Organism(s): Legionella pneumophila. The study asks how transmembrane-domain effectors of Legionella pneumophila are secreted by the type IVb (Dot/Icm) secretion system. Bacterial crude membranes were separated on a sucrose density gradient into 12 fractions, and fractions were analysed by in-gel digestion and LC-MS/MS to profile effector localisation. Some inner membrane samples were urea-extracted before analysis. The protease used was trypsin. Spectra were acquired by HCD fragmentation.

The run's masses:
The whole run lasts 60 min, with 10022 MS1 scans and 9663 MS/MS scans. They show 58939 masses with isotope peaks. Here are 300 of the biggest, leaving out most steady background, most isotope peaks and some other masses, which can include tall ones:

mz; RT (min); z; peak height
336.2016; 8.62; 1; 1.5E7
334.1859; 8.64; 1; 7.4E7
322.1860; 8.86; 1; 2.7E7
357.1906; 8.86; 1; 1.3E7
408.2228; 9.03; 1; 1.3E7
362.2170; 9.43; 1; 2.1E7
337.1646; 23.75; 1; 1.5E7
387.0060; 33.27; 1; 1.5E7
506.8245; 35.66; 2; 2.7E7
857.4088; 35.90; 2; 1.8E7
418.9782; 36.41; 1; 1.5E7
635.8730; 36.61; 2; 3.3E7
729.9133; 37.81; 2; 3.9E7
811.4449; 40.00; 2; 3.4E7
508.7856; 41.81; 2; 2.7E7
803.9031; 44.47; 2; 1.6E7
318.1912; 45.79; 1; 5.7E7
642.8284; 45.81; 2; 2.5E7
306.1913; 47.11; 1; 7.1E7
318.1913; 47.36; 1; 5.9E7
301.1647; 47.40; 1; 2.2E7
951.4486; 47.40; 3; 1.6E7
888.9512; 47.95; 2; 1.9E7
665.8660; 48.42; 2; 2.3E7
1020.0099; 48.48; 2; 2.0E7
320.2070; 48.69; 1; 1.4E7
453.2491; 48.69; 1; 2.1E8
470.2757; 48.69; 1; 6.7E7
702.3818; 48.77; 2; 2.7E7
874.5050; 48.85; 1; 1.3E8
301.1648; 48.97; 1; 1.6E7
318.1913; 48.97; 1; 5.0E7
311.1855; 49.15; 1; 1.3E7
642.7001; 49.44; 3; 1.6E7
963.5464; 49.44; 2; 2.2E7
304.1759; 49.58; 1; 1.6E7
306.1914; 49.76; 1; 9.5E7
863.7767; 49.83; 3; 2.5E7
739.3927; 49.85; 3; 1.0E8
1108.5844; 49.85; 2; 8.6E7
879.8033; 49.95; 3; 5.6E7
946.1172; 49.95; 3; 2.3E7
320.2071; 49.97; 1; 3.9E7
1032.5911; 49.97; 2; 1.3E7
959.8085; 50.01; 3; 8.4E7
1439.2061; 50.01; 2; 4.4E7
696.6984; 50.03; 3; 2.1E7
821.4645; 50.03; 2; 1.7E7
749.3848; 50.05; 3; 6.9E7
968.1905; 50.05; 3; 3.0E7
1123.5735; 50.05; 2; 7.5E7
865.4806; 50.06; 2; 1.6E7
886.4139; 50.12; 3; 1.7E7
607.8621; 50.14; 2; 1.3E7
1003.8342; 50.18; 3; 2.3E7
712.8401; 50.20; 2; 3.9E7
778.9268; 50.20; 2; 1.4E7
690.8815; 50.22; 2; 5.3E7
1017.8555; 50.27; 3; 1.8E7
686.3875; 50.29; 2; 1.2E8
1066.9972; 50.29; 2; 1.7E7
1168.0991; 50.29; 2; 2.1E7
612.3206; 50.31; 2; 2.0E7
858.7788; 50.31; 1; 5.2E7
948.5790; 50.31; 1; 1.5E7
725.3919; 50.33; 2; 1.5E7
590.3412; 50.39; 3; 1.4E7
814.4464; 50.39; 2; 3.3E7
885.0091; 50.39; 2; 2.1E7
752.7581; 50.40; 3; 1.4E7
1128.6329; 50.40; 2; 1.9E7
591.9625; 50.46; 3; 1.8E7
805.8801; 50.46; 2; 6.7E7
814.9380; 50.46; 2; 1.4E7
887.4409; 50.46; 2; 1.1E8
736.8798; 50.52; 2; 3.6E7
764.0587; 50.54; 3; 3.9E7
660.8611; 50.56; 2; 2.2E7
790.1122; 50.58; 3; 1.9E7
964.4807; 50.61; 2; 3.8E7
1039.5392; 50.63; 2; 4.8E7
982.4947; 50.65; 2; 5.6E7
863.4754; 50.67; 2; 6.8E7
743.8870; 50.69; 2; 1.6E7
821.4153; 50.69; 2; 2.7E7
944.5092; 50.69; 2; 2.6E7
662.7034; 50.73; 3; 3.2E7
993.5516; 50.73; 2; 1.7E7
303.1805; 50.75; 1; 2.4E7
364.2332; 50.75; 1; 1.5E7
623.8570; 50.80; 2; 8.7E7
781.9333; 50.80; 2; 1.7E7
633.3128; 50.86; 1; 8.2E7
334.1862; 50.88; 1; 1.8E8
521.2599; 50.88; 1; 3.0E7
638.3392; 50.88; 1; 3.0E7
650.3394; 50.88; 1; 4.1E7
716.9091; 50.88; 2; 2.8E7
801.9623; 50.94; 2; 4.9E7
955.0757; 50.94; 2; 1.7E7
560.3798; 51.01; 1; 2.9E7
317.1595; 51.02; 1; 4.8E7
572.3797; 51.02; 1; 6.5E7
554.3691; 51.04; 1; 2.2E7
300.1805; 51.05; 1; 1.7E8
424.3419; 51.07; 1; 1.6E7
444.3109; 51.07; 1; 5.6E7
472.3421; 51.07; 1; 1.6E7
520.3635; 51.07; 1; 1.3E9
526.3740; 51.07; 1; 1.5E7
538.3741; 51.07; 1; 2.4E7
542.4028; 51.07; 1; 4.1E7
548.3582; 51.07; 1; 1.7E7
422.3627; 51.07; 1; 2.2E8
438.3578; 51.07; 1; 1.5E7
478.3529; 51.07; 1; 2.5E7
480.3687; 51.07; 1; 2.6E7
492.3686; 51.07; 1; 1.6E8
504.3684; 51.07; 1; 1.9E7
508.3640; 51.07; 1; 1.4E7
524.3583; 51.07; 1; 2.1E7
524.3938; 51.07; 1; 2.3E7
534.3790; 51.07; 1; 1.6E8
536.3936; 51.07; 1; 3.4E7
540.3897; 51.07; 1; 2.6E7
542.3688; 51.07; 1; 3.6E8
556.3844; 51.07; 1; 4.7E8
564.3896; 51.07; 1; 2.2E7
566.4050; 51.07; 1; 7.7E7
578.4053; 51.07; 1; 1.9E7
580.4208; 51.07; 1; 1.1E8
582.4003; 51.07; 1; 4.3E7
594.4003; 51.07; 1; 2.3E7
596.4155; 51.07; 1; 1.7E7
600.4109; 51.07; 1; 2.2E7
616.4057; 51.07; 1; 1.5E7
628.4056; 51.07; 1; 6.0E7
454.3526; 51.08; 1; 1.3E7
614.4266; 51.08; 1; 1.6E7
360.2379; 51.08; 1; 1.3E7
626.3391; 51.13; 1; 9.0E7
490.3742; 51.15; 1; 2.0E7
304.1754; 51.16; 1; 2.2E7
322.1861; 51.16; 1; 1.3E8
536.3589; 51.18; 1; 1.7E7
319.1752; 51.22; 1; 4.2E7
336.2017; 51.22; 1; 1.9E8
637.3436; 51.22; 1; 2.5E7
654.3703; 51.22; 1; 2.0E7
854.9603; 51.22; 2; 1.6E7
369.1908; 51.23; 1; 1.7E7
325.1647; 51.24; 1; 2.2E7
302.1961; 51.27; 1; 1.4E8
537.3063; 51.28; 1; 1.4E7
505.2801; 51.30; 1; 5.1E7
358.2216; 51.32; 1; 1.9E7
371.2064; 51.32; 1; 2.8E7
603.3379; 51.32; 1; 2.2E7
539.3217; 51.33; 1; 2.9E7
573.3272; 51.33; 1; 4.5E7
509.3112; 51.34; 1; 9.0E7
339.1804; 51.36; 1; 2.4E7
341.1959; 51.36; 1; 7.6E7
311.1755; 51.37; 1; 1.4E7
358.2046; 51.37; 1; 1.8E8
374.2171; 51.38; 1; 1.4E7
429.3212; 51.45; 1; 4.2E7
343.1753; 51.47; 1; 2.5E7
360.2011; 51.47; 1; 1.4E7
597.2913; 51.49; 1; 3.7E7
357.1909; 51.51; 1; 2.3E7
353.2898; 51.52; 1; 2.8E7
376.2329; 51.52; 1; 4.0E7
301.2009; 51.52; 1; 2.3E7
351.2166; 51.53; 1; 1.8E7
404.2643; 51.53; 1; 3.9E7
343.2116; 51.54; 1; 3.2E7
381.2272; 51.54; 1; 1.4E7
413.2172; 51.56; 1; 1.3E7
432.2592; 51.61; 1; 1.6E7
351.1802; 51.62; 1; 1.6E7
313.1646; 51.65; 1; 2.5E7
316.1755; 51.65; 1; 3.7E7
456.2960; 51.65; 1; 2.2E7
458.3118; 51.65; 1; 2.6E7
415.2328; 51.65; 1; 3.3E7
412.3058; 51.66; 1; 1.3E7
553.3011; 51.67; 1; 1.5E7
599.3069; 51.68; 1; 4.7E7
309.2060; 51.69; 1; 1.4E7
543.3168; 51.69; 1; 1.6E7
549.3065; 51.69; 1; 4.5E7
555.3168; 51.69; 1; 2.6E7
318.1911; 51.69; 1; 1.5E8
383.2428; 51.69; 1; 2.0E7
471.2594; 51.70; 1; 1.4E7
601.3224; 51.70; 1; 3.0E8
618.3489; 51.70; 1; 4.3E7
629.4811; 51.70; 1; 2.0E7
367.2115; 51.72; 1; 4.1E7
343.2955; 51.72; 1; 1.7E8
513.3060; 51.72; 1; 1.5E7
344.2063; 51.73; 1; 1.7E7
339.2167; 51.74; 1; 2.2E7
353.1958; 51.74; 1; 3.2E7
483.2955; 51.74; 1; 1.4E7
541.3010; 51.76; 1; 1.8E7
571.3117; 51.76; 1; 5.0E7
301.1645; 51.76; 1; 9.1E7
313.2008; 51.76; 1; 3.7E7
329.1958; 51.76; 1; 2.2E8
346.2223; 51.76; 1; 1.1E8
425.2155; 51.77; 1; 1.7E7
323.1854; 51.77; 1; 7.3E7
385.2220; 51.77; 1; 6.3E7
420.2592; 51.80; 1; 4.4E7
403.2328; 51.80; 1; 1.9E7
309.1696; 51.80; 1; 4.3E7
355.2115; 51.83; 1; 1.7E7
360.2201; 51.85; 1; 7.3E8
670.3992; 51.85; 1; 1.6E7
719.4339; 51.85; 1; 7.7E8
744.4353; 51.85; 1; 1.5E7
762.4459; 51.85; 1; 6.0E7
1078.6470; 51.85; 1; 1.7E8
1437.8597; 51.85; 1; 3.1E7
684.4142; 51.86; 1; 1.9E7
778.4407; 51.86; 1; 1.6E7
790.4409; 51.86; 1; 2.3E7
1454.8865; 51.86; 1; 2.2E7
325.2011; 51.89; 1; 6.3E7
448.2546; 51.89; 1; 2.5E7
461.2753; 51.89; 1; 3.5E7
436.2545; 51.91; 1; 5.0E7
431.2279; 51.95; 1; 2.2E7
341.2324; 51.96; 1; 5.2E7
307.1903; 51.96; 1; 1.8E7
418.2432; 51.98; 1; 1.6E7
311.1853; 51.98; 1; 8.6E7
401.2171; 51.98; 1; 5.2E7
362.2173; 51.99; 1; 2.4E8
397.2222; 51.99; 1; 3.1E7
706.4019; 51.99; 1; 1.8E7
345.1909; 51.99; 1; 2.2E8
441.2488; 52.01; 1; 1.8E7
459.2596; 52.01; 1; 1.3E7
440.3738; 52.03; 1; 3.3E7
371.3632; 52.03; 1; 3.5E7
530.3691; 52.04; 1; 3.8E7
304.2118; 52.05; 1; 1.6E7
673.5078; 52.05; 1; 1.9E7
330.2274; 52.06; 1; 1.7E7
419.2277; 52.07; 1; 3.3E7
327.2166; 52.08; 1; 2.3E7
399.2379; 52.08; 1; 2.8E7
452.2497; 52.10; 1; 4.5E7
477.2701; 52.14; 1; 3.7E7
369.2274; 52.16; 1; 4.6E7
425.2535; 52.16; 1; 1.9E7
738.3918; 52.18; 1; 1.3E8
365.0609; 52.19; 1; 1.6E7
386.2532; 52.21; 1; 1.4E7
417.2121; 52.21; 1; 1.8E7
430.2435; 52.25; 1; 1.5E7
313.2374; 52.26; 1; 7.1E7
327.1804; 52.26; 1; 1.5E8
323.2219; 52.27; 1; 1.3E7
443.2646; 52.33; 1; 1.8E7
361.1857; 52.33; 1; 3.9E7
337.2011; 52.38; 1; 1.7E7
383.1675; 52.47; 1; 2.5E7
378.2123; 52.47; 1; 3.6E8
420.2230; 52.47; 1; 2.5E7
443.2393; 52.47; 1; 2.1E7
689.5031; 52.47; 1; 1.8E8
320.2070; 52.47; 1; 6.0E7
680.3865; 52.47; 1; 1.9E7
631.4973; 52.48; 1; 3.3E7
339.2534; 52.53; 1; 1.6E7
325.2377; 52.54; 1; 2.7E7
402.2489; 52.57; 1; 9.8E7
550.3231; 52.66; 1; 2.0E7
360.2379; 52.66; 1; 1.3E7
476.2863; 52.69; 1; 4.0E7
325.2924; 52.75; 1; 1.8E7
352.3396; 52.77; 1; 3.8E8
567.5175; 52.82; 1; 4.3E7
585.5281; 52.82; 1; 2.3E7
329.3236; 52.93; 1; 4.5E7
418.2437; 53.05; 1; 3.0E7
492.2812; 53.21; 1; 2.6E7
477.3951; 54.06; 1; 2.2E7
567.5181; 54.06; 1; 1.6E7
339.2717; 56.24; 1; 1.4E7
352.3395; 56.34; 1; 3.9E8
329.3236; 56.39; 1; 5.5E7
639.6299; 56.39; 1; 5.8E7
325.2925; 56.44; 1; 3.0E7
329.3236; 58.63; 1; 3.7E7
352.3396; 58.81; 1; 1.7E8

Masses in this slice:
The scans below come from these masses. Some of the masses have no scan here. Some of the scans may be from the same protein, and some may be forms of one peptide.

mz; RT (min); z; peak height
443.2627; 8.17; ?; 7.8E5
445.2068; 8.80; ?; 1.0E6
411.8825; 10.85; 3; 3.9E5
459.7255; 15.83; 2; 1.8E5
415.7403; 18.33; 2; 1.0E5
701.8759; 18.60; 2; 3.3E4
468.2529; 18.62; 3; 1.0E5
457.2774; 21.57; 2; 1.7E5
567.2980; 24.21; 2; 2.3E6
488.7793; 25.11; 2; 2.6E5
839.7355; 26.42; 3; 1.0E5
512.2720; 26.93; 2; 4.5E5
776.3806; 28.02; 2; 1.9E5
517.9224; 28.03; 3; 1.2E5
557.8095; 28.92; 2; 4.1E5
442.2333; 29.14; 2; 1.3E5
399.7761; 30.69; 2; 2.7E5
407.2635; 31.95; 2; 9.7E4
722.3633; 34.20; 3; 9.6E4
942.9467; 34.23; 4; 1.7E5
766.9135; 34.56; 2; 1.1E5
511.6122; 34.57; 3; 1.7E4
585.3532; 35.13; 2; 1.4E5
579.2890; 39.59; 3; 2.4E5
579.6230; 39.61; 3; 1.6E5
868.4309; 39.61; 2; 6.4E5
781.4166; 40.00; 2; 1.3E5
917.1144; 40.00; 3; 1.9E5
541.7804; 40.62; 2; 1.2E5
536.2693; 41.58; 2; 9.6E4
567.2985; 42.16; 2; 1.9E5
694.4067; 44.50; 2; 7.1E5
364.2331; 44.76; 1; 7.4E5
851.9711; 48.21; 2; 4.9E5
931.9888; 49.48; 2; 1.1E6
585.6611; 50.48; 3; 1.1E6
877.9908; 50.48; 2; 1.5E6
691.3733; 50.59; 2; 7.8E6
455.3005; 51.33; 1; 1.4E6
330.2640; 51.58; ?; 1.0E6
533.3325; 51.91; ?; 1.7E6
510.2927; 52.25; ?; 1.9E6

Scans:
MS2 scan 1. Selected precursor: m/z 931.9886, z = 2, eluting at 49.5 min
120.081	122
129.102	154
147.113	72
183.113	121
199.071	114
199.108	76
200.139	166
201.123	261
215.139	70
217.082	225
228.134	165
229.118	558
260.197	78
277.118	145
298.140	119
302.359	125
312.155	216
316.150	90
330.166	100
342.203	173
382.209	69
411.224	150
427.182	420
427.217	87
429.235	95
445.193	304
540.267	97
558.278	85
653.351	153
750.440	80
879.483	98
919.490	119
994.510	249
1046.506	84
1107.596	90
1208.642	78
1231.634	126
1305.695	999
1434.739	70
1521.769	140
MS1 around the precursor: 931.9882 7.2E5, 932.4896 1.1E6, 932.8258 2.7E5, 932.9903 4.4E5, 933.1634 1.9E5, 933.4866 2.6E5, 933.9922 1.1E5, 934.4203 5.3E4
Interpreted peaks: 147.113 -> y1+, 260.197 -> y2+, 750.440 -> y6+, 879.483 -> y7+, 994.510 -> y8+, 1107.596 -> y9+, 1208.642 -> y10+, 1305.695 -> y11+, 653.351 -> y11++, 1434.739 -> y12+, 1521.769 -> y13+, 229.118 -> b2+, 342.203 -> b3+, 429.235 -> b4+, 558.278 -> b5+, 129.102 -> y1-H2O+, 411.224 -> b4-H2O+, 540.267 -> b5-H2O+, 201.123 -> a2+, 199.071 -> internal SE-H2O, 199.108 -> internal PT, 215.139 -> internal TI, 217.082 -> internal SE, 277.118 -> internal FE, 298.140 -> internal DIS-H2O, 312.155 -> internal ISE-H2O, 316.150 -> internal DIS, 330.166 -> internal ISE, 427.217 -> internal ISEP, 445.193 -> internal DISE, 120.081 -> immonium F
Ranking:
* IDISEPTIDETFEILK - 0.99

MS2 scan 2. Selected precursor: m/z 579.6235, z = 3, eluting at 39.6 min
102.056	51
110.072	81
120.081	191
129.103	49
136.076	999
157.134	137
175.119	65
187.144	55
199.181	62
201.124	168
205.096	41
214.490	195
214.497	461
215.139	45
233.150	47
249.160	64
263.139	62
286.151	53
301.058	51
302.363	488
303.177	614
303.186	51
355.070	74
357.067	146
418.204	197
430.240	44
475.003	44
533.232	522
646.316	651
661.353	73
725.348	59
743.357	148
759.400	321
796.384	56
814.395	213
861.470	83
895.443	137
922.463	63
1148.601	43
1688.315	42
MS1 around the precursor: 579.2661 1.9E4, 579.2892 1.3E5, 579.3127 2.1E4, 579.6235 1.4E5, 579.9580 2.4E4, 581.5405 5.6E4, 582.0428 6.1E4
Interpreted peaks: 175.119 -> y1+, 303.177 -> y2+, 418.204 -> y3+, 533.232 -> y4+, 646.316 -> y5+, 759.400 -> y6+, 922.463 -> y7+, 743.357 -> b7+, 814.395 -> b8+, 286.151 -> y2-NH3+, 725.348 -> b7-H2O+, 796.384 -> b8-H2O+, 201.124 -> internal LS, 102.056 -> immonium E, 136.076 -> immonium Y
Ranking:
* QLSEGLDAYLLDDQR at M+1 - 0.99

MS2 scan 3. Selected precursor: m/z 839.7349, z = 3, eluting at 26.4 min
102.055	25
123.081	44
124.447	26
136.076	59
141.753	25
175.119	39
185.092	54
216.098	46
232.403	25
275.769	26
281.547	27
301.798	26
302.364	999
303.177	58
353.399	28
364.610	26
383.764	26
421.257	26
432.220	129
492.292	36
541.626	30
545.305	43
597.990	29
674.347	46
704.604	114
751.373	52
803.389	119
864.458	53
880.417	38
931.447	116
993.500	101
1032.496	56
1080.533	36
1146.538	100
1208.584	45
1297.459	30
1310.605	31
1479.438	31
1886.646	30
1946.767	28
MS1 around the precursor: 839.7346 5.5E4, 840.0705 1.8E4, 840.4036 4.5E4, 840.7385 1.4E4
Interpreted peaks: 175.119 -> y1+, 303.177 -> y2+, 432.220 -> y3+, 545.305 -> y4+, 674.347 -> y5+, 803.389 -> y6+, 931.447 -> y7+, 1032.496 -> y8+, 1146.538 -> y9+, 421.257 -> b4+, 492.292 -> b5+, 751.373 -> b8+, 864.458 -> b9+, 993.500 -> b10+, 1080.533 -> b11+, 1208.584 -> b12+, 216.098 -> internal AGS, 102.055 -> immonium E, 136.076 -> immonium Y
Ranking:
* LLGHAGSDIESQYNTQEEIEQR - 0.99

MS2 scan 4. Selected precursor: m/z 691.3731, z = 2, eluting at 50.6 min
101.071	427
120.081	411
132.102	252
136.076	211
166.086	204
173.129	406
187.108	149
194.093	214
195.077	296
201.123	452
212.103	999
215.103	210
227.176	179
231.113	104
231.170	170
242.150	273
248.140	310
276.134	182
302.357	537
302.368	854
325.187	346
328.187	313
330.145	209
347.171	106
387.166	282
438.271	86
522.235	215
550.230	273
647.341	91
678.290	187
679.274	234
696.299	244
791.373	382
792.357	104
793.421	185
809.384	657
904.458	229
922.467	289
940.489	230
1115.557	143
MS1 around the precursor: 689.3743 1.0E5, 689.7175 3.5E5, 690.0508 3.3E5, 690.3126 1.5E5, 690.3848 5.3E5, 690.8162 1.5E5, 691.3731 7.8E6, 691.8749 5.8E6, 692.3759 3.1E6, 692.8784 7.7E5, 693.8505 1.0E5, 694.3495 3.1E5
Interpreted peaks: 132.102 -> y1+, 231.170 -> y2+, 276.134 -> b2+, 347.171 -> b3+, 696.299 -> b6+, 809.384 -> b7+, 922.467 -> b8+, 330.145 -> b3-NH3+, 387.166 -> b4-NH3+, 550.230 -> b5-NH3+, 678.290 -> b6-H2O+, 679.274 -> b6-NH3+, 791.373 -> b7-H2O+, 792.357 -> b7-NH3+, 904.458 -> b8-H2O+, 101.071 -> a1+, 248.140 -> a2+, 173.129 -> internal TV-CO, 201.123 -> internal TV, 227.176 -> internal LL, 242.150 -> internal LQ, 120.081 -> immonium F, 136.076 -> immonium Y
Ranking:
* QFAGYELLQTVL - 0.99

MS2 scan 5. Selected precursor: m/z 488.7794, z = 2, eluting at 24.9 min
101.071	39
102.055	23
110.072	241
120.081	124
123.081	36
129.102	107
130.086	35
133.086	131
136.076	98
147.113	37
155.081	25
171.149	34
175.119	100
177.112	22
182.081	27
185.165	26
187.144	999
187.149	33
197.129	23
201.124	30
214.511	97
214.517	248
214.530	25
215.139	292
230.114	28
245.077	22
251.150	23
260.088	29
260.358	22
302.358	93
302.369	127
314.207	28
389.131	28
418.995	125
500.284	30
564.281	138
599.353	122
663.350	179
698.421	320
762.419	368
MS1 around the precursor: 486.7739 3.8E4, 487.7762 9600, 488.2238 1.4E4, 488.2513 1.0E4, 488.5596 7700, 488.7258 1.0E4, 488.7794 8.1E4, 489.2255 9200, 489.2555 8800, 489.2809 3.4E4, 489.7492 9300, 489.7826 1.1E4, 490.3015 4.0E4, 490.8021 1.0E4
Interpreted peaks: 175.119 -> y1+, 564.281 -> y4+, 663.350 -> y5+, 762.419 -> y6+, 215.139 -> b2+, 314.207 -> b3+, 500.284 -> y4-CH4SO+, 599.353 -> y5-CH4SO+, 698.421 -> y6-CH4SO+, 197.129 -> b2-H2O+, 187.144 -> a2+, 102.055 -> immonium E
Ranking:
* TIVVM[Oxidation]IER - 0.99

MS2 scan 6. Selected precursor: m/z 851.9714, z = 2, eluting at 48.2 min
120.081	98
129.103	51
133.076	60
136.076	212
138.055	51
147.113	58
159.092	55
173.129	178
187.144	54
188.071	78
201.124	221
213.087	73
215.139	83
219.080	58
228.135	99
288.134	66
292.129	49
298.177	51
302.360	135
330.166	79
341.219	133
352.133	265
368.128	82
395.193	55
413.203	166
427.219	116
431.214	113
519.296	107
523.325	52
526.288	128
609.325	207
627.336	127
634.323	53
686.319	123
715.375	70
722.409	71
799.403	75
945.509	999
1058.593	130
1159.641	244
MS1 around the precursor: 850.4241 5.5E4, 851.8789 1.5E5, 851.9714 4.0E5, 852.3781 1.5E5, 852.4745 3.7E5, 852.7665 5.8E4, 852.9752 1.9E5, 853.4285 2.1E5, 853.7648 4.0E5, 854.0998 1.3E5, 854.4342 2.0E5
Interpreted peaks: 147.113 -> y1+, 519.296 -> y4+, 634.323 -> y5+, 945.509 -> y8+, 1058.593 -> y9+, 1159.641 -> y10+, 201.124 -> b2+, 330.166 -> b3+, 431.214 -> b4+, 129.103 -> y1-H2O+, 413.203 -> b4-H2O+, 526.288 -> b5-H2O+, 627.336 -> b6-H2O+, 173.129 -> a2+, 187.144 -> internal TL-CO, 215.139 -> internal TL, 427.219 -> internal PTLD, 686.319 -> internal PTLDMQ
Ranking:
* SLETLTIPTLDMQIK - 0.99

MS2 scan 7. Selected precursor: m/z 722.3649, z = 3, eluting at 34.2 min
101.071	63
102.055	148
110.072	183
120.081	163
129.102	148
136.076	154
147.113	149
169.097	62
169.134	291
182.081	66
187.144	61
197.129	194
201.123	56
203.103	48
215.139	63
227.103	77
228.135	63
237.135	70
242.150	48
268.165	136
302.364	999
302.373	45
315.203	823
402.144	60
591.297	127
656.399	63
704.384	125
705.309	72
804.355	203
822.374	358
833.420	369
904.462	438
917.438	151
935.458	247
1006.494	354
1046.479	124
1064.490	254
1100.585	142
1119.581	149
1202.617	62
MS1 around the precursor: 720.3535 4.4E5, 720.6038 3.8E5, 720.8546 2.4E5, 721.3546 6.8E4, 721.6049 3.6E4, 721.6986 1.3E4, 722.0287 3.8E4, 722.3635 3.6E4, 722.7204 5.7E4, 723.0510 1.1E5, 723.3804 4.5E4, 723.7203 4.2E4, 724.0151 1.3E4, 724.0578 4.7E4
Interpreted peaks: 147.113 -> y1+, 591.297 -> y5+, 704.384 -> y6+, 833.420 -> y7+, 904.462 -> y8+, 1100.585 -> y10+, 1064.490 -> b9+, 129.102 -> y1-H2O+, 804.355 -> b7-H2O+, 917.438 -> b8-H2O+, 1046.479 -> b9-H2O+, 102.055 -> a1+, 203.103 -> a2+, 169.134 -> internal PV-CO, 197.129 -> internal PV, 201.123 -> internal TV, 227.103 -> internal EP, 268.165 -> internal PVA, 110.072 -> immonium H
Ranking:
* ETEEHPVIEPVAELDETVK at M+1 - 0.90

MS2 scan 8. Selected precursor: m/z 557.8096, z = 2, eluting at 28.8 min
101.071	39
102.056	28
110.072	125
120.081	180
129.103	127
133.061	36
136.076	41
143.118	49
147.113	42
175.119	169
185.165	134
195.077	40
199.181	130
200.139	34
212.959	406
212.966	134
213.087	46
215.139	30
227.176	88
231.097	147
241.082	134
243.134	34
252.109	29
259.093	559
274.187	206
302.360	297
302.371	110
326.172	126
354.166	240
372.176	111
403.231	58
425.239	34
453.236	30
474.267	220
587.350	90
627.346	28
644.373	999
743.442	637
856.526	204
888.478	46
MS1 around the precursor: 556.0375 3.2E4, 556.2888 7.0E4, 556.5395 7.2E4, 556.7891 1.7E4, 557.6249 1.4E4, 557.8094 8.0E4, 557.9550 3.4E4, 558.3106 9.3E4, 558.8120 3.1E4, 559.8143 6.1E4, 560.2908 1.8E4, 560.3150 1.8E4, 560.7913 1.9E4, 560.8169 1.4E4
Interpreted peaks: 175.119 -> y1+, 274.187 -> y2+, 403.231 -> y3+, 474.267 -> y4+, 587.350 -> y5+, 644.373 -> y6+, 743.442 -> y7+, 856.526 -> y8+, 259.093 -> b2+, 372.176 -> b3+, 627.346 -> y6-NH3+, 241.082 -> b2-H2O+, 354.166 -> b3-H2O+, 453.236 -> b4-H2O+, 102.056 -> a1+, 231.097 -> a2+, 215.139 -> internal EI-CO, 243.134 -> internal EI
Ranking:
* EEIVGIAEVR - 0.99

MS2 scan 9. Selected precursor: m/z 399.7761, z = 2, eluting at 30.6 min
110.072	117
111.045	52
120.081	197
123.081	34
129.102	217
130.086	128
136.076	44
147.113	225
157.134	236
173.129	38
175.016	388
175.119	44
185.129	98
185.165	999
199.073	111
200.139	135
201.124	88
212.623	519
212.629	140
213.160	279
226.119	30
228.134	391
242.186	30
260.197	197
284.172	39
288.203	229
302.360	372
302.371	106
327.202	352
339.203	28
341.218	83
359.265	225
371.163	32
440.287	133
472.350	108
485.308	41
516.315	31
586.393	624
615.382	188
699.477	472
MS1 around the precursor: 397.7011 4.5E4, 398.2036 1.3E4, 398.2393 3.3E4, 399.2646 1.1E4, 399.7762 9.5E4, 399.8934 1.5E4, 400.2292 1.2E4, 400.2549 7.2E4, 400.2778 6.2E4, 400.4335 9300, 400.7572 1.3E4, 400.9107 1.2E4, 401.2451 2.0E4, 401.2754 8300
Interpreted peaks: 147.113 -> y1+, 260.197 -> y2+, 359.265 -> y3+, 472.350 -> y4+, 586.393 -> y5+, 699.477 -> y6+, 213.160 -> b2+, 327.202 -> b3+, 440.287 -> b4+, 129.102 -> y1-H2O+, 130.086 -> y1-NH3+, 242.186 -> y2-H2O+, 185.165 -> a2+, 200.139 -> internal LN-CO, 228.134 -> internal LN, 341.218 -> internal LNI
Ranking:
* VLNIVLK - 0.99

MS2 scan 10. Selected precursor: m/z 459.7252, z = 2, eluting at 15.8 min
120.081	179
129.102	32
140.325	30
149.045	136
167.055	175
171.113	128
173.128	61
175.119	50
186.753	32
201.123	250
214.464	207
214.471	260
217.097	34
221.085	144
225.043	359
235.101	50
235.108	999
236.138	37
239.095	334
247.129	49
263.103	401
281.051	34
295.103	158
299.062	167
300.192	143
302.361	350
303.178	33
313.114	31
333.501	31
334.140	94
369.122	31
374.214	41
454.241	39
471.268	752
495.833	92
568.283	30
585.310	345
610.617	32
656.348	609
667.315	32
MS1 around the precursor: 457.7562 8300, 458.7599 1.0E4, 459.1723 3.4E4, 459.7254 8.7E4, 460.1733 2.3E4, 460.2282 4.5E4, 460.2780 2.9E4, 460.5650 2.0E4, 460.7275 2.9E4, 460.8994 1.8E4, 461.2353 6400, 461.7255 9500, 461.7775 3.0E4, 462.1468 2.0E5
Interpreted peaks: no ion series assigned
Ranking: unidentified

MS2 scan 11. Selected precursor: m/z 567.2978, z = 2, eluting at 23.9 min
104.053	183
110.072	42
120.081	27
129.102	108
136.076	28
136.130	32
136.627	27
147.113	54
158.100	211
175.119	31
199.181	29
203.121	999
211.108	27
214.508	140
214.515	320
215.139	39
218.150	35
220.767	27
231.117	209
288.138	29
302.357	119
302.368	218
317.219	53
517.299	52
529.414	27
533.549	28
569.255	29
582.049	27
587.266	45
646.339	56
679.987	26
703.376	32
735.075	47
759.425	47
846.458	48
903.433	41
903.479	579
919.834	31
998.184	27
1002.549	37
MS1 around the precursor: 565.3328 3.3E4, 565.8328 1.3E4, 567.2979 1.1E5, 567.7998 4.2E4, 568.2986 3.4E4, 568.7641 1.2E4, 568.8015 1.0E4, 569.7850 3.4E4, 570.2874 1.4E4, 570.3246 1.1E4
Interpreted peaks: 147.113 -> y1+, 517.299 -> y4+, 903.479 -> y8+, 1002.549 -> y9+, 231.117 -> b2+, 129.102 -> y1-H2O+, 203.121 -> a2+, 104.053 -> immonium M
Ranking:
* MVSLDAELQK - 0.85
* anything else - 0.15

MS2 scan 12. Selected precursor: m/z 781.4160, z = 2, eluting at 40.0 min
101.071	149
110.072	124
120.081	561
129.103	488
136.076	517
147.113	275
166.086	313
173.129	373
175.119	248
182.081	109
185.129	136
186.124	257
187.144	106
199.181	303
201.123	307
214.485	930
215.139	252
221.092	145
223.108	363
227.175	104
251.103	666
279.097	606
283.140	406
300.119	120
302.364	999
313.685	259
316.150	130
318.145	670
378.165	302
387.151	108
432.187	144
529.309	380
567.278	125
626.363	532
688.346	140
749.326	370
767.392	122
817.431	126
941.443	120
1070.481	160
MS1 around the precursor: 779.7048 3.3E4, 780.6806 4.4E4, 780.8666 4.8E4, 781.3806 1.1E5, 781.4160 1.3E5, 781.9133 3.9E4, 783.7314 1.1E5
Interpreted peaks: no ion series assigned
Ranking: none found

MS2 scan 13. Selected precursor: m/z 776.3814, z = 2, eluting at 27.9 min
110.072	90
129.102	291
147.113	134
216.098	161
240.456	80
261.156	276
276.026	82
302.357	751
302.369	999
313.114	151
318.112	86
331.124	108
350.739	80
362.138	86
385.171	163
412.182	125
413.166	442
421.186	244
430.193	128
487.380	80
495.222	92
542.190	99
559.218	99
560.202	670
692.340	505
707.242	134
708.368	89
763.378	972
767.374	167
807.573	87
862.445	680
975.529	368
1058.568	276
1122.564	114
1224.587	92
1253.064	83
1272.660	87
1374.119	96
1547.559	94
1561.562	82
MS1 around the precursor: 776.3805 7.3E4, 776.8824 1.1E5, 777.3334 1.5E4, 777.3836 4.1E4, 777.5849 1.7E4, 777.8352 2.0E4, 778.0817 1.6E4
Interpreted peaks: 147.113 -> y1+, 261.156 -> y2+, 421.186 -> y3+, 692.340 -> y6+, 763.378 -> y7+, 862.445 -> y8+, 975.529 -> y9+, 1122.564 -> y10+, 216.098 -> b2+, 331.124 -> b3+, 430.193 -> b4+, 129.102 -> y1-H2O+, 1058.568 -> y10-CH4SO+, 1272.660 -> y12-CH4SO+, 313.114 -> b3-H2O+, 412.182 -> b4-H2O+, 413.166 -> b4-NH3+, 559.218 -> b5-H2O+, 560.202 -> b5-NH3+, 767.374 -> precursor-H2O++, 362.138 -> internal DVM[Oxidation]
Ranking:
* QSDVM[Oxidation]IVAGTLC[Carbamidomethyl]NK - 0.99

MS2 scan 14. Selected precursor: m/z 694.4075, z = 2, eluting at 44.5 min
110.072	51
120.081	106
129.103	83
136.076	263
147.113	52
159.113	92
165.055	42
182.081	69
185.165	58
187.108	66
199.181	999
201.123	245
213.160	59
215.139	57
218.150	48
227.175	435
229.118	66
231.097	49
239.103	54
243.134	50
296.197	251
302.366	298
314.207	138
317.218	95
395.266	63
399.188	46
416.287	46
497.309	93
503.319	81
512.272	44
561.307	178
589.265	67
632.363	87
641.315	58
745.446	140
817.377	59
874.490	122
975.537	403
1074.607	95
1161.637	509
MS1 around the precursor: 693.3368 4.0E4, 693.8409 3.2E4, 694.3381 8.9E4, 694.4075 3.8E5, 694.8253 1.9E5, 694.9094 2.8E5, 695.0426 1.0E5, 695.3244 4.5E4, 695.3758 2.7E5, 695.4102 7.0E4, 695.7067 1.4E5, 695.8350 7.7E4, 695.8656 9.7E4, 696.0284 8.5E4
Interpreted peaks: 147.113 -> y1+, 218.150 -> y2+, 317.218 -> y3+, 416.287 -> y4+, 503.319 -> y5+, 632.363 -> y6+, 745.446 -> y7+, 874.490 -> y8+, 975.537 -> y9+, 1074.607 -> y10+, 1161.637 -> y11+, 227.175 -> b2+, 314.207 -> b3+, 129.103 -> y1-H2O+, 201.123 -> y2-NH3+, 296.197 -> b3-H2O+, 395.266 -> b4-H2O+, 199.181 -> a2+, 159.113 -> internal SV-CO, 187.108 -> internal SV, 215.139 -> internal EI-CO, 231.097 -> internal TE, 243.134 -> internal EI
Ranking:
* IISVTEIESVVAK - 0.99

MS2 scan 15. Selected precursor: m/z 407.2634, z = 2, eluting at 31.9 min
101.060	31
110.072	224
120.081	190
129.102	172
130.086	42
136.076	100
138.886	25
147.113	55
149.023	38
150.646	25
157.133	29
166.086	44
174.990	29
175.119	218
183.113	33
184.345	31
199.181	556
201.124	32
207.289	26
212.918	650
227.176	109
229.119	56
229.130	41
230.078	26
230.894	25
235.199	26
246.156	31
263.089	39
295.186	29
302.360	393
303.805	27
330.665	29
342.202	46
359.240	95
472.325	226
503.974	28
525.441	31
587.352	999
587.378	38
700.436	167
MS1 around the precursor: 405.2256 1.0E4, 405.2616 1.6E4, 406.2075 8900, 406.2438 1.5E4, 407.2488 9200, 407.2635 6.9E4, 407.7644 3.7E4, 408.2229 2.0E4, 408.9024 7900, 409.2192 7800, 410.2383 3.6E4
Interpreted peaks: 175.119 -> y1+, 246.156 -> y2+, 359.240 -> y3+, 472.325 -> y4+, 587.352 -> y5+, 700.436 -> y6+, 227.176 -> b2+, 342.202 -> b3+, 229.130 -> y2-NH3+, 199.181 -> a2+, 201.124 -> internal LD-CO, 229.119 -> internal LD
Ranking:
* LLDIIAR - 0.99

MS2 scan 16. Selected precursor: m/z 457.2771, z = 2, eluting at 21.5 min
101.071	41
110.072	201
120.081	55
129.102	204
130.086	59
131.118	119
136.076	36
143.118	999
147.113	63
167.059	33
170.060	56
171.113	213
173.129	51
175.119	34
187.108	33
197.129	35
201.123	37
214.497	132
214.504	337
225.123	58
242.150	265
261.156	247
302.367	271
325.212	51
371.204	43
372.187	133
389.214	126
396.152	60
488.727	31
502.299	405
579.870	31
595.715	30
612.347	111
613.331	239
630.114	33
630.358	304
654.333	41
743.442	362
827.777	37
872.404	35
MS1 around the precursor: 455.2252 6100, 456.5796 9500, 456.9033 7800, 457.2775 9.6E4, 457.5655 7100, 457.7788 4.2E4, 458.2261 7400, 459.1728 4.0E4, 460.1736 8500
Interpreted peaks: 147.113 -> y1+, 261.156 -> y2+, 389.214 -> y3+, 502.299 -> y4+, 630.358 -> y5+, 743.442 -> y6+, 171.113 -> b2+, 129.102 -> y1-H2O+, 130.086 -> y1-NH3+, 371.204 -> y3-H2O+, 372.187 -> y3-NH3+, 613.331 -> y5-NH3+, 143.118 -> a2+, 242.150 -> internal IQ, 101.071 -> immonium Q
Ranking:
* GIIQLQNK - 0.99

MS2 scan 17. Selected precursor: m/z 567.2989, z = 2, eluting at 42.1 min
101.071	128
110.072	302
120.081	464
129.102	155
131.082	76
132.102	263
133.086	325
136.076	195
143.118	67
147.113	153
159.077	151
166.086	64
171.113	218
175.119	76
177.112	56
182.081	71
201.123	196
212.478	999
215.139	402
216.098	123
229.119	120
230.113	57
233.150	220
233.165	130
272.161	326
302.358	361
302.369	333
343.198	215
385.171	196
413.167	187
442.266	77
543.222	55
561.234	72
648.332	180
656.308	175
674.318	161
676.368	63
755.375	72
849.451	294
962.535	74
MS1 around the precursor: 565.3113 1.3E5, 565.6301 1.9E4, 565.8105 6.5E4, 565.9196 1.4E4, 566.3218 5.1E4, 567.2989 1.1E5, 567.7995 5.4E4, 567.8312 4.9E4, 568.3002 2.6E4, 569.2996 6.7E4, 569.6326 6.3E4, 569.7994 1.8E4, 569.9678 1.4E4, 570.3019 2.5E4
Interpreted peaks: 132.102 -> y1+, 233.150 -> y2+, 216.098 -> b2+, 561.234 -> b5+, 674.318 -> b6+, 215.139 -> y2-H2O+, 272.161 -> y3-H2O+, 343.198 -> y4-H2O+, 442.266 -> y5-H2O+, 413.167 -> b4-NH3+, 543.222 -> b5-H2O+, 656.308 -> b6-H2O+, 755.375 -> b7-H2O+, 101.071 -> a1+, 230.113 -> internal AGT
Ranking:
* QSDVMIVAGTL - 0.99

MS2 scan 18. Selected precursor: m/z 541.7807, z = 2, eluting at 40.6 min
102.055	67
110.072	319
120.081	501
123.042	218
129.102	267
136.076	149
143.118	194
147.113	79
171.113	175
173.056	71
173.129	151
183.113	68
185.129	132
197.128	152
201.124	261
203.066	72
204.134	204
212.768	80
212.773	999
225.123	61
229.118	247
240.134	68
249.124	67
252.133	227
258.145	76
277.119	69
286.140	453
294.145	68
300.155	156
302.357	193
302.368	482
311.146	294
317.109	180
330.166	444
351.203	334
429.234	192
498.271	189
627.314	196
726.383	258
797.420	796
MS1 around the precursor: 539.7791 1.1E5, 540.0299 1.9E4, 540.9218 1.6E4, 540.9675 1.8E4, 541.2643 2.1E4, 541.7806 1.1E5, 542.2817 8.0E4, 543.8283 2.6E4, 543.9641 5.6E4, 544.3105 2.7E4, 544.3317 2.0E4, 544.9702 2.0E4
Interpreted peaks: 147.113 -> y1+, 204.134 -> y2+, 351.203 -> y3+, 498.271 -> y4+, 627.314 -> y5+, 726.383 -> y6+, 797.420 -> y7+, 173.056 -> b2+, 286.140 -> b3+, 129.102 -> y1-H2O+, 258.145 -> a3+, 300.155 -> internal AVE, 102.055 -> immonium E, 120.081 -> immonium F
Ranking:
* DGIAVEFFGK - 0.99

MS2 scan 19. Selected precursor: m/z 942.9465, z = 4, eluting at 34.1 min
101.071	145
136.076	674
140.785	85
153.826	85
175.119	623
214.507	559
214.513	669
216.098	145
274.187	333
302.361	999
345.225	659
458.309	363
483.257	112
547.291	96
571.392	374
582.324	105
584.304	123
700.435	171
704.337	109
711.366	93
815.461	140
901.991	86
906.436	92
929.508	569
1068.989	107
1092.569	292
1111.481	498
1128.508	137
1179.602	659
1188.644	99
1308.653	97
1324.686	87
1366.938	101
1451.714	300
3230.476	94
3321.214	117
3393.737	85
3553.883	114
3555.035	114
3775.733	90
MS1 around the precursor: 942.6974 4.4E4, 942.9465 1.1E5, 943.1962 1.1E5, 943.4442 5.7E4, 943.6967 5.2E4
Interpreted peaks: 175.119 -> y1+, 274.187 -> y2+, 345.225 -> y3+, 458.309 -> y4+, 571.392 -> y5+, 700.435 -> y6+, 815.461 -> y7+, 929.508 -> y8+, 1092.569 -> y9+, 1179.602 -> y10+, 1451.714 -> y13+, 216.098 -> b2+, 1128.508 -> b9+, 1111.481 -> b9-NH3+, 704.337 -> b12-H2O++, 1068.989 -> b19-NH3++, 101.071 -> a1+, 483.257 -> internal PSLGQ, 582.324 -> internal PSLGQV, 136.076 -> immonium Y
Ranking:
* QSLNQEHYQPSLGQVENNSYGSQSYNDEIIAVR at M+1 - 0.85
* anything else - 0.15

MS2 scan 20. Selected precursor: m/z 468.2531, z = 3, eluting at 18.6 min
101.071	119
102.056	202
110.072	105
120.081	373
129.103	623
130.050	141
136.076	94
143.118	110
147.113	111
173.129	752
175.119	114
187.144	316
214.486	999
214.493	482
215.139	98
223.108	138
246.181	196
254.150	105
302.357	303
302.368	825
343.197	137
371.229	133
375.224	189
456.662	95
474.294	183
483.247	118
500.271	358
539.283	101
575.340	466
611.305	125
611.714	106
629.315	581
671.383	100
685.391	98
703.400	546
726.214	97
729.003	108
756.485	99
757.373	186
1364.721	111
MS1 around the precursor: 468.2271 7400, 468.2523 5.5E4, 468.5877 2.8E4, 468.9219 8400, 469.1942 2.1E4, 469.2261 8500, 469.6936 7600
Interpreted peaks: 147.113 -> y1+, 246.181 -> y2+, 375.224 -> y3+, 474.294 -> y4+, 575.340 -> y5+, 703.400 -> y7+, 371.229 -> b3+, 500.271 -> b4+, 629.315 -> b5+, 757.373 -> b7+, 129.103 -> y1-H2O+, 685.391 -> y7-H2O+, 343.197 -> y7-H2O++, 483.247 -> b4-NH3+, 611.305 -> b5-H2O+, 102.056 -> immonium E
Ranking:
* KELEEAGATVEVK - 0.99

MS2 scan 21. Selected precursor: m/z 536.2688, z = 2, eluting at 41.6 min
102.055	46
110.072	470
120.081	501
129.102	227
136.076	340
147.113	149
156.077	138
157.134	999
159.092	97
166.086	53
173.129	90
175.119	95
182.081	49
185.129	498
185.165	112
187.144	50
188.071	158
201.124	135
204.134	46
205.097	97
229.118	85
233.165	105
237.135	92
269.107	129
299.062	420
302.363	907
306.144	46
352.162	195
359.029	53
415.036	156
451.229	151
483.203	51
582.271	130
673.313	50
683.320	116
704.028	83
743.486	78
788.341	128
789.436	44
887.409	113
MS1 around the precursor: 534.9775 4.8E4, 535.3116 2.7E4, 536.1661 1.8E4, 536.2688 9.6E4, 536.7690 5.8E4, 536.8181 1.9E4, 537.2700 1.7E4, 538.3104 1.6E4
Interpreted peaks: 205.097 -> y1+, 306.144 -> y2+, 673.313 -> y5+, 788.341 -> y6+, 887.409 -> y7+, 185.129 -> b2+, 157.134 -> a2+, 352.162 -> internal DVH, 451.229 -> internal VDVH, 483.203 -> internal DVHM, 110.072 -> immonium H, 159.092 -> immonium W
Ranking:
* ALVDVHMTW - 0.99

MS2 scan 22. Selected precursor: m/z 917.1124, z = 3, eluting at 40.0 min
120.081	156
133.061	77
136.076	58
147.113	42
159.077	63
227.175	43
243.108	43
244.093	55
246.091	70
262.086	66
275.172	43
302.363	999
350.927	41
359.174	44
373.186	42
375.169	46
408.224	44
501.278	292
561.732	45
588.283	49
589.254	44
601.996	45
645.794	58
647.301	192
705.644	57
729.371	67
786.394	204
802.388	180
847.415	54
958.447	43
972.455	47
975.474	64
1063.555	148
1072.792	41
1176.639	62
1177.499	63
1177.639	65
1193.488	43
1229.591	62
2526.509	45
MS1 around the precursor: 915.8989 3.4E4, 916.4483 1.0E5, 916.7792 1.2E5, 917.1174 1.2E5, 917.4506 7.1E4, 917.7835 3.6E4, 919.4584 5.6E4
Interpreted peaks: 147.113 -> y1+, 275.172 -> y2+, 647.301 -> y5+, 847.415 -> y7+, 975.474 -> y8+, 227.175 -> b2+, 958.447 -> y8-NH3+, 120.081 -> immonium F
Ranking:
* LLN[Deamidated]QLQEAGLSFTDDQQTVNEEQK - 0.45
* LLNQ[Deamidated]LQEAGLSFTDDQQTVNEEQK - 0.15
* LLNQLQ[Deamidated]EAGLSFTDDQQTVNEEQK - 0.15
* LLNQLQEAGLSFTDDQ[Deamidated]QTVNEEQK - 0.10
* anything else - 0.15

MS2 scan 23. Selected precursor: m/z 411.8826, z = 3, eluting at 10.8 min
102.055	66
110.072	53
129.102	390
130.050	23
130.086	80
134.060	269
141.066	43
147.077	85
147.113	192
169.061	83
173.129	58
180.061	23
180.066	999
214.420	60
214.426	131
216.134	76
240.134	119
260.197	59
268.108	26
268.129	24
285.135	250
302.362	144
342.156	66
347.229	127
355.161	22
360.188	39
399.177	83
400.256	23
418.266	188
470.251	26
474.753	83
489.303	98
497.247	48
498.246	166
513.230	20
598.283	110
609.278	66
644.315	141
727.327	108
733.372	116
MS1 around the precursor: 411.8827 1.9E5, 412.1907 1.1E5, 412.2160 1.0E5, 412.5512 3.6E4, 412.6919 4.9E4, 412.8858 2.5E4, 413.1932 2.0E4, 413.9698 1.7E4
Interpreted peaks: 147.113 -> y1+, 260.197 -> y2+, 347.229 -> y3+, 418.266 -> y4+, 489.303 -> y5+, 733.372 -> y7+, 474.753 -> y9++, 129.102 -> y1-H2O+, 130.086 -> y1-NH3+, 400.256 -> y4-H2O+, 169.061 -> b2-H2O+, 268.129 -> b3-H2O+, 355.161 -> b4-H2O+, 598.283 -> b6-H2O+, 727.327 -> b7-H2O+, 102.055 -> a1+
Ranking:
* EGVSKDEAASIK - 0.99

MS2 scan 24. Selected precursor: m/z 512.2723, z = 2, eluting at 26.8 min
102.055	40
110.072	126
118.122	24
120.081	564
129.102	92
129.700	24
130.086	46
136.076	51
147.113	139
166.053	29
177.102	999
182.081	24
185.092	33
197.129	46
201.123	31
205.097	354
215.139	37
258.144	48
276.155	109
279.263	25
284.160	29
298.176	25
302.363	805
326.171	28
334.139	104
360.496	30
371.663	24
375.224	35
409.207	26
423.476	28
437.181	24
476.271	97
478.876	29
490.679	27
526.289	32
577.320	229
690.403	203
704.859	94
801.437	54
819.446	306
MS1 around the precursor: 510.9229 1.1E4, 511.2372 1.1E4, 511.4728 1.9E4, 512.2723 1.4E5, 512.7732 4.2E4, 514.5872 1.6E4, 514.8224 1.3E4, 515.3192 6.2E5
Interpreted peaks: 147.113 -> y1+, 276.155 -> y2+, 375.224 -> y3+, 476.271 -> y4+, 577.320 -> y5+, 690.403 -> y6+, 819.446 -> y7+, 205.097 -> b2+, 334.139 -> b3+, 129.102 -> y1-H2O+, 130.086 -> y1-NH3+, 258.144 -> y2-H2O+, 801.437 -> y7-H2O+, 177.102 -> a2+, 197.129 -> internal LT-H2O, 201.123 -> internal TV, 215.139 -> internal LT, 102.055 -> immonium E, 120.081 -> immonium F
Ranking:
* GFELTTVEK - 0.99

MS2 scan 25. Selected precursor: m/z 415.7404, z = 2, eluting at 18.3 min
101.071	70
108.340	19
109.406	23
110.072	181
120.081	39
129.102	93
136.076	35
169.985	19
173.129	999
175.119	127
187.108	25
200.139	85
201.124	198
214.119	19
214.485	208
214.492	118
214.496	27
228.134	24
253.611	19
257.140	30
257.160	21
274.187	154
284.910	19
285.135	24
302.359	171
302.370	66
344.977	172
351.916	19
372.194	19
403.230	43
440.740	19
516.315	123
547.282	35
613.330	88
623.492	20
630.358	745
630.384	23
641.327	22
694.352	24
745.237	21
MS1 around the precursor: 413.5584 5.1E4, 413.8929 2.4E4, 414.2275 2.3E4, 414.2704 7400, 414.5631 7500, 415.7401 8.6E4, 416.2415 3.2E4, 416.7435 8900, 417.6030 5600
Interpreted peaks: 175.119 -> y1+, 274.187 -> y2+, 403.230 -> y3+, 516.315 -> y4+, 630.358 -> y5+, 201.124 -> b2+, 257.160 -> y2-NH3+, 613.330 -> y5-NH3+, 173.129 -> a2+, 200.139 -> internal NI-CO, 214.119 -> internal VN, 228.134 -> internal NI
Ranking:
* TVNIEVR - 0.90

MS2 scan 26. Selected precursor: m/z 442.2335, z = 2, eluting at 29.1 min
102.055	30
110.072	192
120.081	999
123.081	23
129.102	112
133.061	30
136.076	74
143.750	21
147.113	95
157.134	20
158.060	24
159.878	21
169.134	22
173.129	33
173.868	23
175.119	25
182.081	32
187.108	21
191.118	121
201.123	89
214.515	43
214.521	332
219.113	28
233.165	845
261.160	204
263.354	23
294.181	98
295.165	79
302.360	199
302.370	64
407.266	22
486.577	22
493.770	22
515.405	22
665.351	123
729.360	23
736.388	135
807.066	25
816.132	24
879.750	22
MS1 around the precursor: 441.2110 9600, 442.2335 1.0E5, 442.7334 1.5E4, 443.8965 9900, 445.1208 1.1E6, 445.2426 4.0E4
Interpreted peaks: 147.113 -> y1+, 294.181 -> y2+, 407.266 -> y3+, 665.351 -> y5+, 736.388 -> y6+, 219.113 -> b2+, 129.102 -> y1-H2O+, 191.118 -> a2+, 102.055 -> immonium E, 120.081 -> immonium F
Ranking:
* FAEEIFK - 0.98

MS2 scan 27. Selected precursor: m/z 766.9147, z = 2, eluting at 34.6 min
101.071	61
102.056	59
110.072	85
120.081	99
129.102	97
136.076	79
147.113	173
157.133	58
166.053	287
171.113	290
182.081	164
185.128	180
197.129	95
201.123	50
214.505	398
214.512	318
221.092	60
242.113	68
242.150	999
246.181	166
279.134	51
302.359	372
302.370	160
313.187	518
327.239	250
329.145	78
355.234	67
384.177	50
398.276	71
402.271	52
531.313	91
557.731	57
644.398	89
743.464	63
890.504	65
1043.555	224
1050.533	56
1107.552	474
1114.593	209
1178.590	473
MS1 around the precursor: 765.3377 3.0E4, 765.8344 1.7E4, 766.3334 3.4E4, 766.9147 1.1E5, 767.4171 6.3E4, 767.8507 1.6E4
Interpreted peaks: 147.113 -> y1+, 246.181 -> y2+, 402.271 -> y4+, 531.313 -> y5+, 644.398 -> y6+, 743.464 -> y7+, 890.504 -> y8+, 1050.533 -> y9+, 1107.552 -> y10+, 1178.590 -> y11+, 171.113 -> b2+, 242.150 -> b3+, 355.234 -> b4+, 129.102 -> y1-H2O+, 327.239 -> y3-H2O+, 1043.555 -> y10-CH4SO+, 1114.593 -> y11-CH4SO+, 157.133 -> internal AI-CO, 185.128 -> internal AI, 313.187 -> internal GAIA, 102.056 -> immonium E
Ranking:
* IGAIAGC[Carbamidomethyl]M[Oxidation]VIEGVVK - 0.99

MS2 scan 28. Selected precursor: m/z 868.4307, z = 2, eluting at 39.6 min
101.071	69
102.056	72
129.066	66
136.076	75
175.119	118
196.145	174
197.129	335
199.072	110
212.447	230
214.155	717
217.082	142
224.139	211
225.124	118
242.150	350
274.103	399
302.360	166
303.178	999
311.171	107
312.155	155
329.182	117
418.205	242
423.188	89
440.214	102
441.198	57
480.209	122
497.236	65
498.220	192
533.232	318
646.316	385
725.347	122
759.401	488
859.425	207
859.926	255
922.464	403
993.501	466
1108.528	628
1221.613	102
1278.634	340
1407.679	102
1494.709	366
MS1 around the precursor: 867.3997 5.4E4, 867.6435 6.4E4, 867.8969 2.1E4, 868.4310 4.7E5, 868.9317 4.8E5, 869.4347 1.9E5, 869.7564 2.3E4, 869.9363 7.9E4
Interpreted peaks: 175.119 -> y1+, 303.178 -> y2+, 418.205 -> y3+, 533.232 -> y4+, 646.316 -> y5+, 759.401 -> y6+, 922.464 -> y7+, 993.501 -> y8+, 1108.528 -> y9+, 1221.613 -> y10+, 1278.634 -> y11+, 1407.679 -> y12+, 1494.709 -> y13+, 242.150 -> b2+, 329.182 -> b3+, 224.139 -> b2-H2O+, 225.124 -> b2-NH3+, 311.171 -> b3-H2O+, 312.155 -> b3-NH3+, 440.214 -> b4-H2O+, 441.198 -> b4-NH3+, 497.236 -> b5-H2O+, 498.220 -> b5-NH3+, 725.347 -> b7-H2O+, 101.071 -> a1+, 214.155 -> a2+, 859.425 -> precursor-H2O++, 199.072 -> internal SE-H2O, 217.082 -> internal SE, 274.103 -> internal SEG, 102.056 -> immonium E, 136.076 -> immonium Y, 859.926 -> precursor-H2O++ isotope
Ranking:
* QLSEGLDAYLLDDQR - 0.99

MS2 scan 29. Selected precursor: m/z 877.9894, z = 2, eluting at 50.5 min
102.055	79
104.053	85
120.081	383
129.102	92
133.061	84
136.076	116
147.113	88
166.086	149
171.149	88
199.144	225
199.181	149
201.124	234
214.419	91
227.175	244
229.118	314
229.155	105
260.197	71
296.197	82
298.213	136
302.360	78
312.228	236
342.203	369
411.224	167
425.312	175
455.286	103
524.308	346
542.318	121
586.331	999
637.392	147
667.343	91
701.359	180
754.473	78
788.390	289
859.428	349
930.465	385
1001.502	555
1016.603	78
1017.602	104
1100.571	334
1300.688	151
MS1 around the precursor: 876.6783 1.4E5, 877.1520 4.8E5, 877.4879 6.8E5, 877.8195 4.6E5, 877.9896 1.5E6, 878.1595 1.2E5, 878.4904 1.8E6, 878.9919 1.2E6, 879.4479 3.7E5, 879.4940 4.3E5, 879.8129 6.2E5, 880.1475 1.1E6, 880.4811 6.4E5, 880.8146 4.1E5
Interpreted peaks: 586.331 -> y6+, 701.359 -> y7+, 788.390 -> y8+, 859.428 -> y9+, 930.465 -> y10+, 1001.502 -> y11+, 1100.571 -> y12+, 1300.688 -> y14+, 229.118 -> b2+, 342.203 -> b3+, 455.286 -> b4+, 542.318 -> b5+, 754.473 -> b7+, 524.308 -> b5-H2O+, 637.392 -> b6-H2O+, 201.124 -> a2+, 199.181 -> internal IL-CO, 227.175 -> internal IL
Ranking:
* DILLSLVAAASDPISGGR - 0.99

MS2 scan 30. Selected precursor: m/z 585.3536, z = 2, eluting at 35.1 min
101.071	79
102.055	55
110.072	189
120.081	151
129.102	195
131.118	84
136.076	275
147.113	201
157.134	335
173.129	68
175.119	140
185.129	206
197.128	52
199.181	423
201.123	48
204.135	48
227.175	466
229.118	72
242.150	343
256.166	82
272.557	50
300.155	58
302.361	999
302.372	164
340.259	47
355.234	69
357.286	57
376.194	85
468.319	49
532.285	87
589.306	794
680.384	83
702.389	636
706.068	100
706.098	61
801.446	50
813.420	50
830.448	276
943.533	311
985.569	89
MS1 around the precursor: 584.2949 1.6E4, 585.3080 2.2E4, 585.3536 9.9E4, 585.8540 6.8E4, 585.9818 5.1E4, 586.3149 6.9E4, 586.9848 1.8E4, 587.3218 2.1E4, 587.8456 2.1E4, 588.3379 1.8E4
Interpreted peaks: 175.119 -> y1+, 376.194 -> y3+, 532.285 -> y5+, 589.306 -> y6+, 702.389 -> y7+, 830.448 -> y8+, 943.533 -> y9+, 227.175 -> b2+, 340.259 -> b3+, 468.319 -> b4+, 813.420 -> y8-NH3+, 199.181 -> a2+, 242.150 -> internal LQ, 355.234 -> internal LLQ, 101.071 -> immonium Q
Ranking:
* LLLQLGGVSNR - 0.99

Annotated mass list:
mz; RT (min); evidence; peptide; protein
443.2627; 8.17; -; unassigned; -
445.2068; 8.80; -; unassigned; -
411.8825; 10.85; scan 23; EGVSKDEAASIK; rplL
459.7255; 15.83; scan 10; unassigned; -
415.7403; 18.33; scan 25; TVNIEVR; infB
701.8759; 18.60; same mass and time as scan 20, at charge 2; KELEEAGATVEVK; rplL
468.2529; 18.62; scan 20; KELEEAGATVEVK; rplL
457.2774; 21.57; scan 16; GIIQLQNK; nuoB
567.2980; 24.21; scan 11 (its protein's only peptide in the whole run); MVSLDAELQK; Conjugal transfer protein TrbF (A0AAP9BYC7) (rests on one peptide)
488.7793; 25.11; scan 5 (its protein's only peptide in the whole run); TIVVM[Oxidation]IER; rpsQ (rests on one peptide)
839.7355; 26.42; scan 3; LLGHAGSDIESQYNTQEEIEQR; 3-methyl-2-oxobutanoate dehydrogenase (2-methylpropanoyl-transferring) (A0A2S6F2U4)
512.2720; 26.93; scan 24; GFELTTVEK; nuoB
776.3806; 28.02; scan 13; QSDVM[Oxidation]IVAGTLC[Carbamidomethyl]NK; nuoB
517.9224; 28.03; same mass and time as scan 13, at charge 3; QSDVM[Oxidation]IVAGTLC[Carbamidomethyl]NK; nuoB
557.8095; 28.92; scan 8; EEIVGIAEVR; infB
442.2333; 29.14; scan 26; FAEEIFK; N-acetyl sugar amidotransferase (Q9RDX1)
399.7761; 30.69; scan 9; VLNIVLK; infB
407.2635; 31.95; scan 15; LLDIIAR; 3-methyl-2-oxobutanoate dehydrogenase (2-methylpropanoyl-transferring) (A0A2S6F2U4)
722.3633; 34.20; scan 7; ETEEHPVIEPVAELDETVK at M+1; infB
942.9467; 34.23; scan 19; QSLNQEHYQPSLGQVENNSYGSQSYNDEIIAVR at M+1; Cell division protein ZipA (A0AAN5PGL8)
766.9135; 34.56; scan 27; IGAIAGC[Carbamidomethyl]M[Oxidation]VIEGVVK; infB
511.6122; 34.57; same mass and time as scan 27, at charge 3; IGAIAGC[Carbamidomethyl]M[Oxidation]VIEGVVK; infB
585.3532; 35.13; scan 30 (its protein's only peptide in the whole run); LLLQLGGVSNR; histidine kinase (A0A2S6EVI1) (rests on one peptide)
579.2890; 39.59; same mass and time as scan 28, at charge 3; QLSEGLDAYLLDDQR; Cell division protein ZipA (A0AAN5PGL8)
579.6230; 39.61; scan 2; QLSEGLDAYLLDDQR at M+1; Cell division protein ZipA (A0AAN5PGL8)
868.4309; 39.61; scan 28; QLSEGLDAYLLDDQR; Cell division protein ZipA (A0AAN5PGL8)
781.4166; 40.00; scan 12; unassigned; -
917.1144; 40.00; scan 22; LLN[Deamidated]QLQEAGLSFTDDQQTVNEEQK (uncertain); infB
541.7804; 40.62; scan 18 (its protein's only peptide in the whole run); DGIAVEFFGK; Lipid A biosynthesis lauroyl acyltransferase (A0A129KJL8) (rests on one peptide)
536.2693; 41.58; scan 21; ALVDVHMTW; nuoN
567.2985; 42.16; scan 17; QSDVMIVAGTL; nuoB
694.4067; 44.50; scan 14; IISVTEIESVVAK; ATP binding protease component ClpA (Q5ZXB4)
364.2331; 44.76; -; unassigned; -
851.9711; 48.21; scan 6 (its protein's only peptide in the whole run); SLETLTIPTLDMQIK; legC3 (rests on one peptide)
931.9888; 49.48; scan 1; IDISEPTIDETFEILK; ATP binding protease component ClpA (Q5ZXB4)
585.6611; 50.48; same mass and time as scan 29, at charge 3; DILLSLVAAASDPISGGR; 3-methyl-2-oxobutanoate dehydrogenase (2-methylpropanoyl-transferring) (A0A2S6F2U4)
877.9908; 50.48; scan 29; DILLSLVAAASDPISGGR; 3-methyl-2-oxobutanoate dehydrogenase (2-methylpropanoyl-transferring) (A0A2S6F2U4)
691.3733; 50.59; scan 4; QFAGYELLQTVL; Cell division protein ZipA (A0AAN5PGL8)
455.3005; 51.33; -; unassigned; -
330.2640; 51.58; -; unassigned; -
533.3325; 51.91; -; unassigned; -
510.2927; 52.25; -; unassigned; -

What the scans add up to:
- Scans 1 and 14: 2 peptides of ATP binding protease component ClpA (cl, Q5ZXB4). These scans cover residues 349-364 and 425-437 of its 757 residues.
- Scans 2, 4, 19 and 28: 3 peptides of Cell division protein ZipA (JBJ86_00580, A0AAN5PGL8). These scans cover residues 30-62, 131-142 and 218-232 of its 259 residues.
- Scans 3, 15 and 29: 3 peptides of 3-methyl-2-oxobutanoate dehydrogenase (2-methylpropanoyl-transferring) (JBJ86_00385, A0A2S6F2U4). These scans cover residues 63-69, 127-144 and 297-318 of its 756 residues.
- Scans 7, 8, 9, 22, 25 and 27: 6 peptides of Translation initiation factor IF-2 (infB, Q5ZRV4). These scans cover residues 20-43, 86-92, 141-159, 667-673, 771-780 and 788-802 of its 868 residues.
- Scans 13, 16, 17 and 24: 4 peptides of NADH-quinone oxidoreductase subunit B (nuoB, Q5ZRT9). These scans cover residues 10-18, 65-78 and 142-149 of its 158 residues.
- Scans 20 and 23: 2 peptides of Large ribosomal subunit protein bL12 (rplL, Q5ZYQ1). These scans cover residues 102-126 of its 126 residues.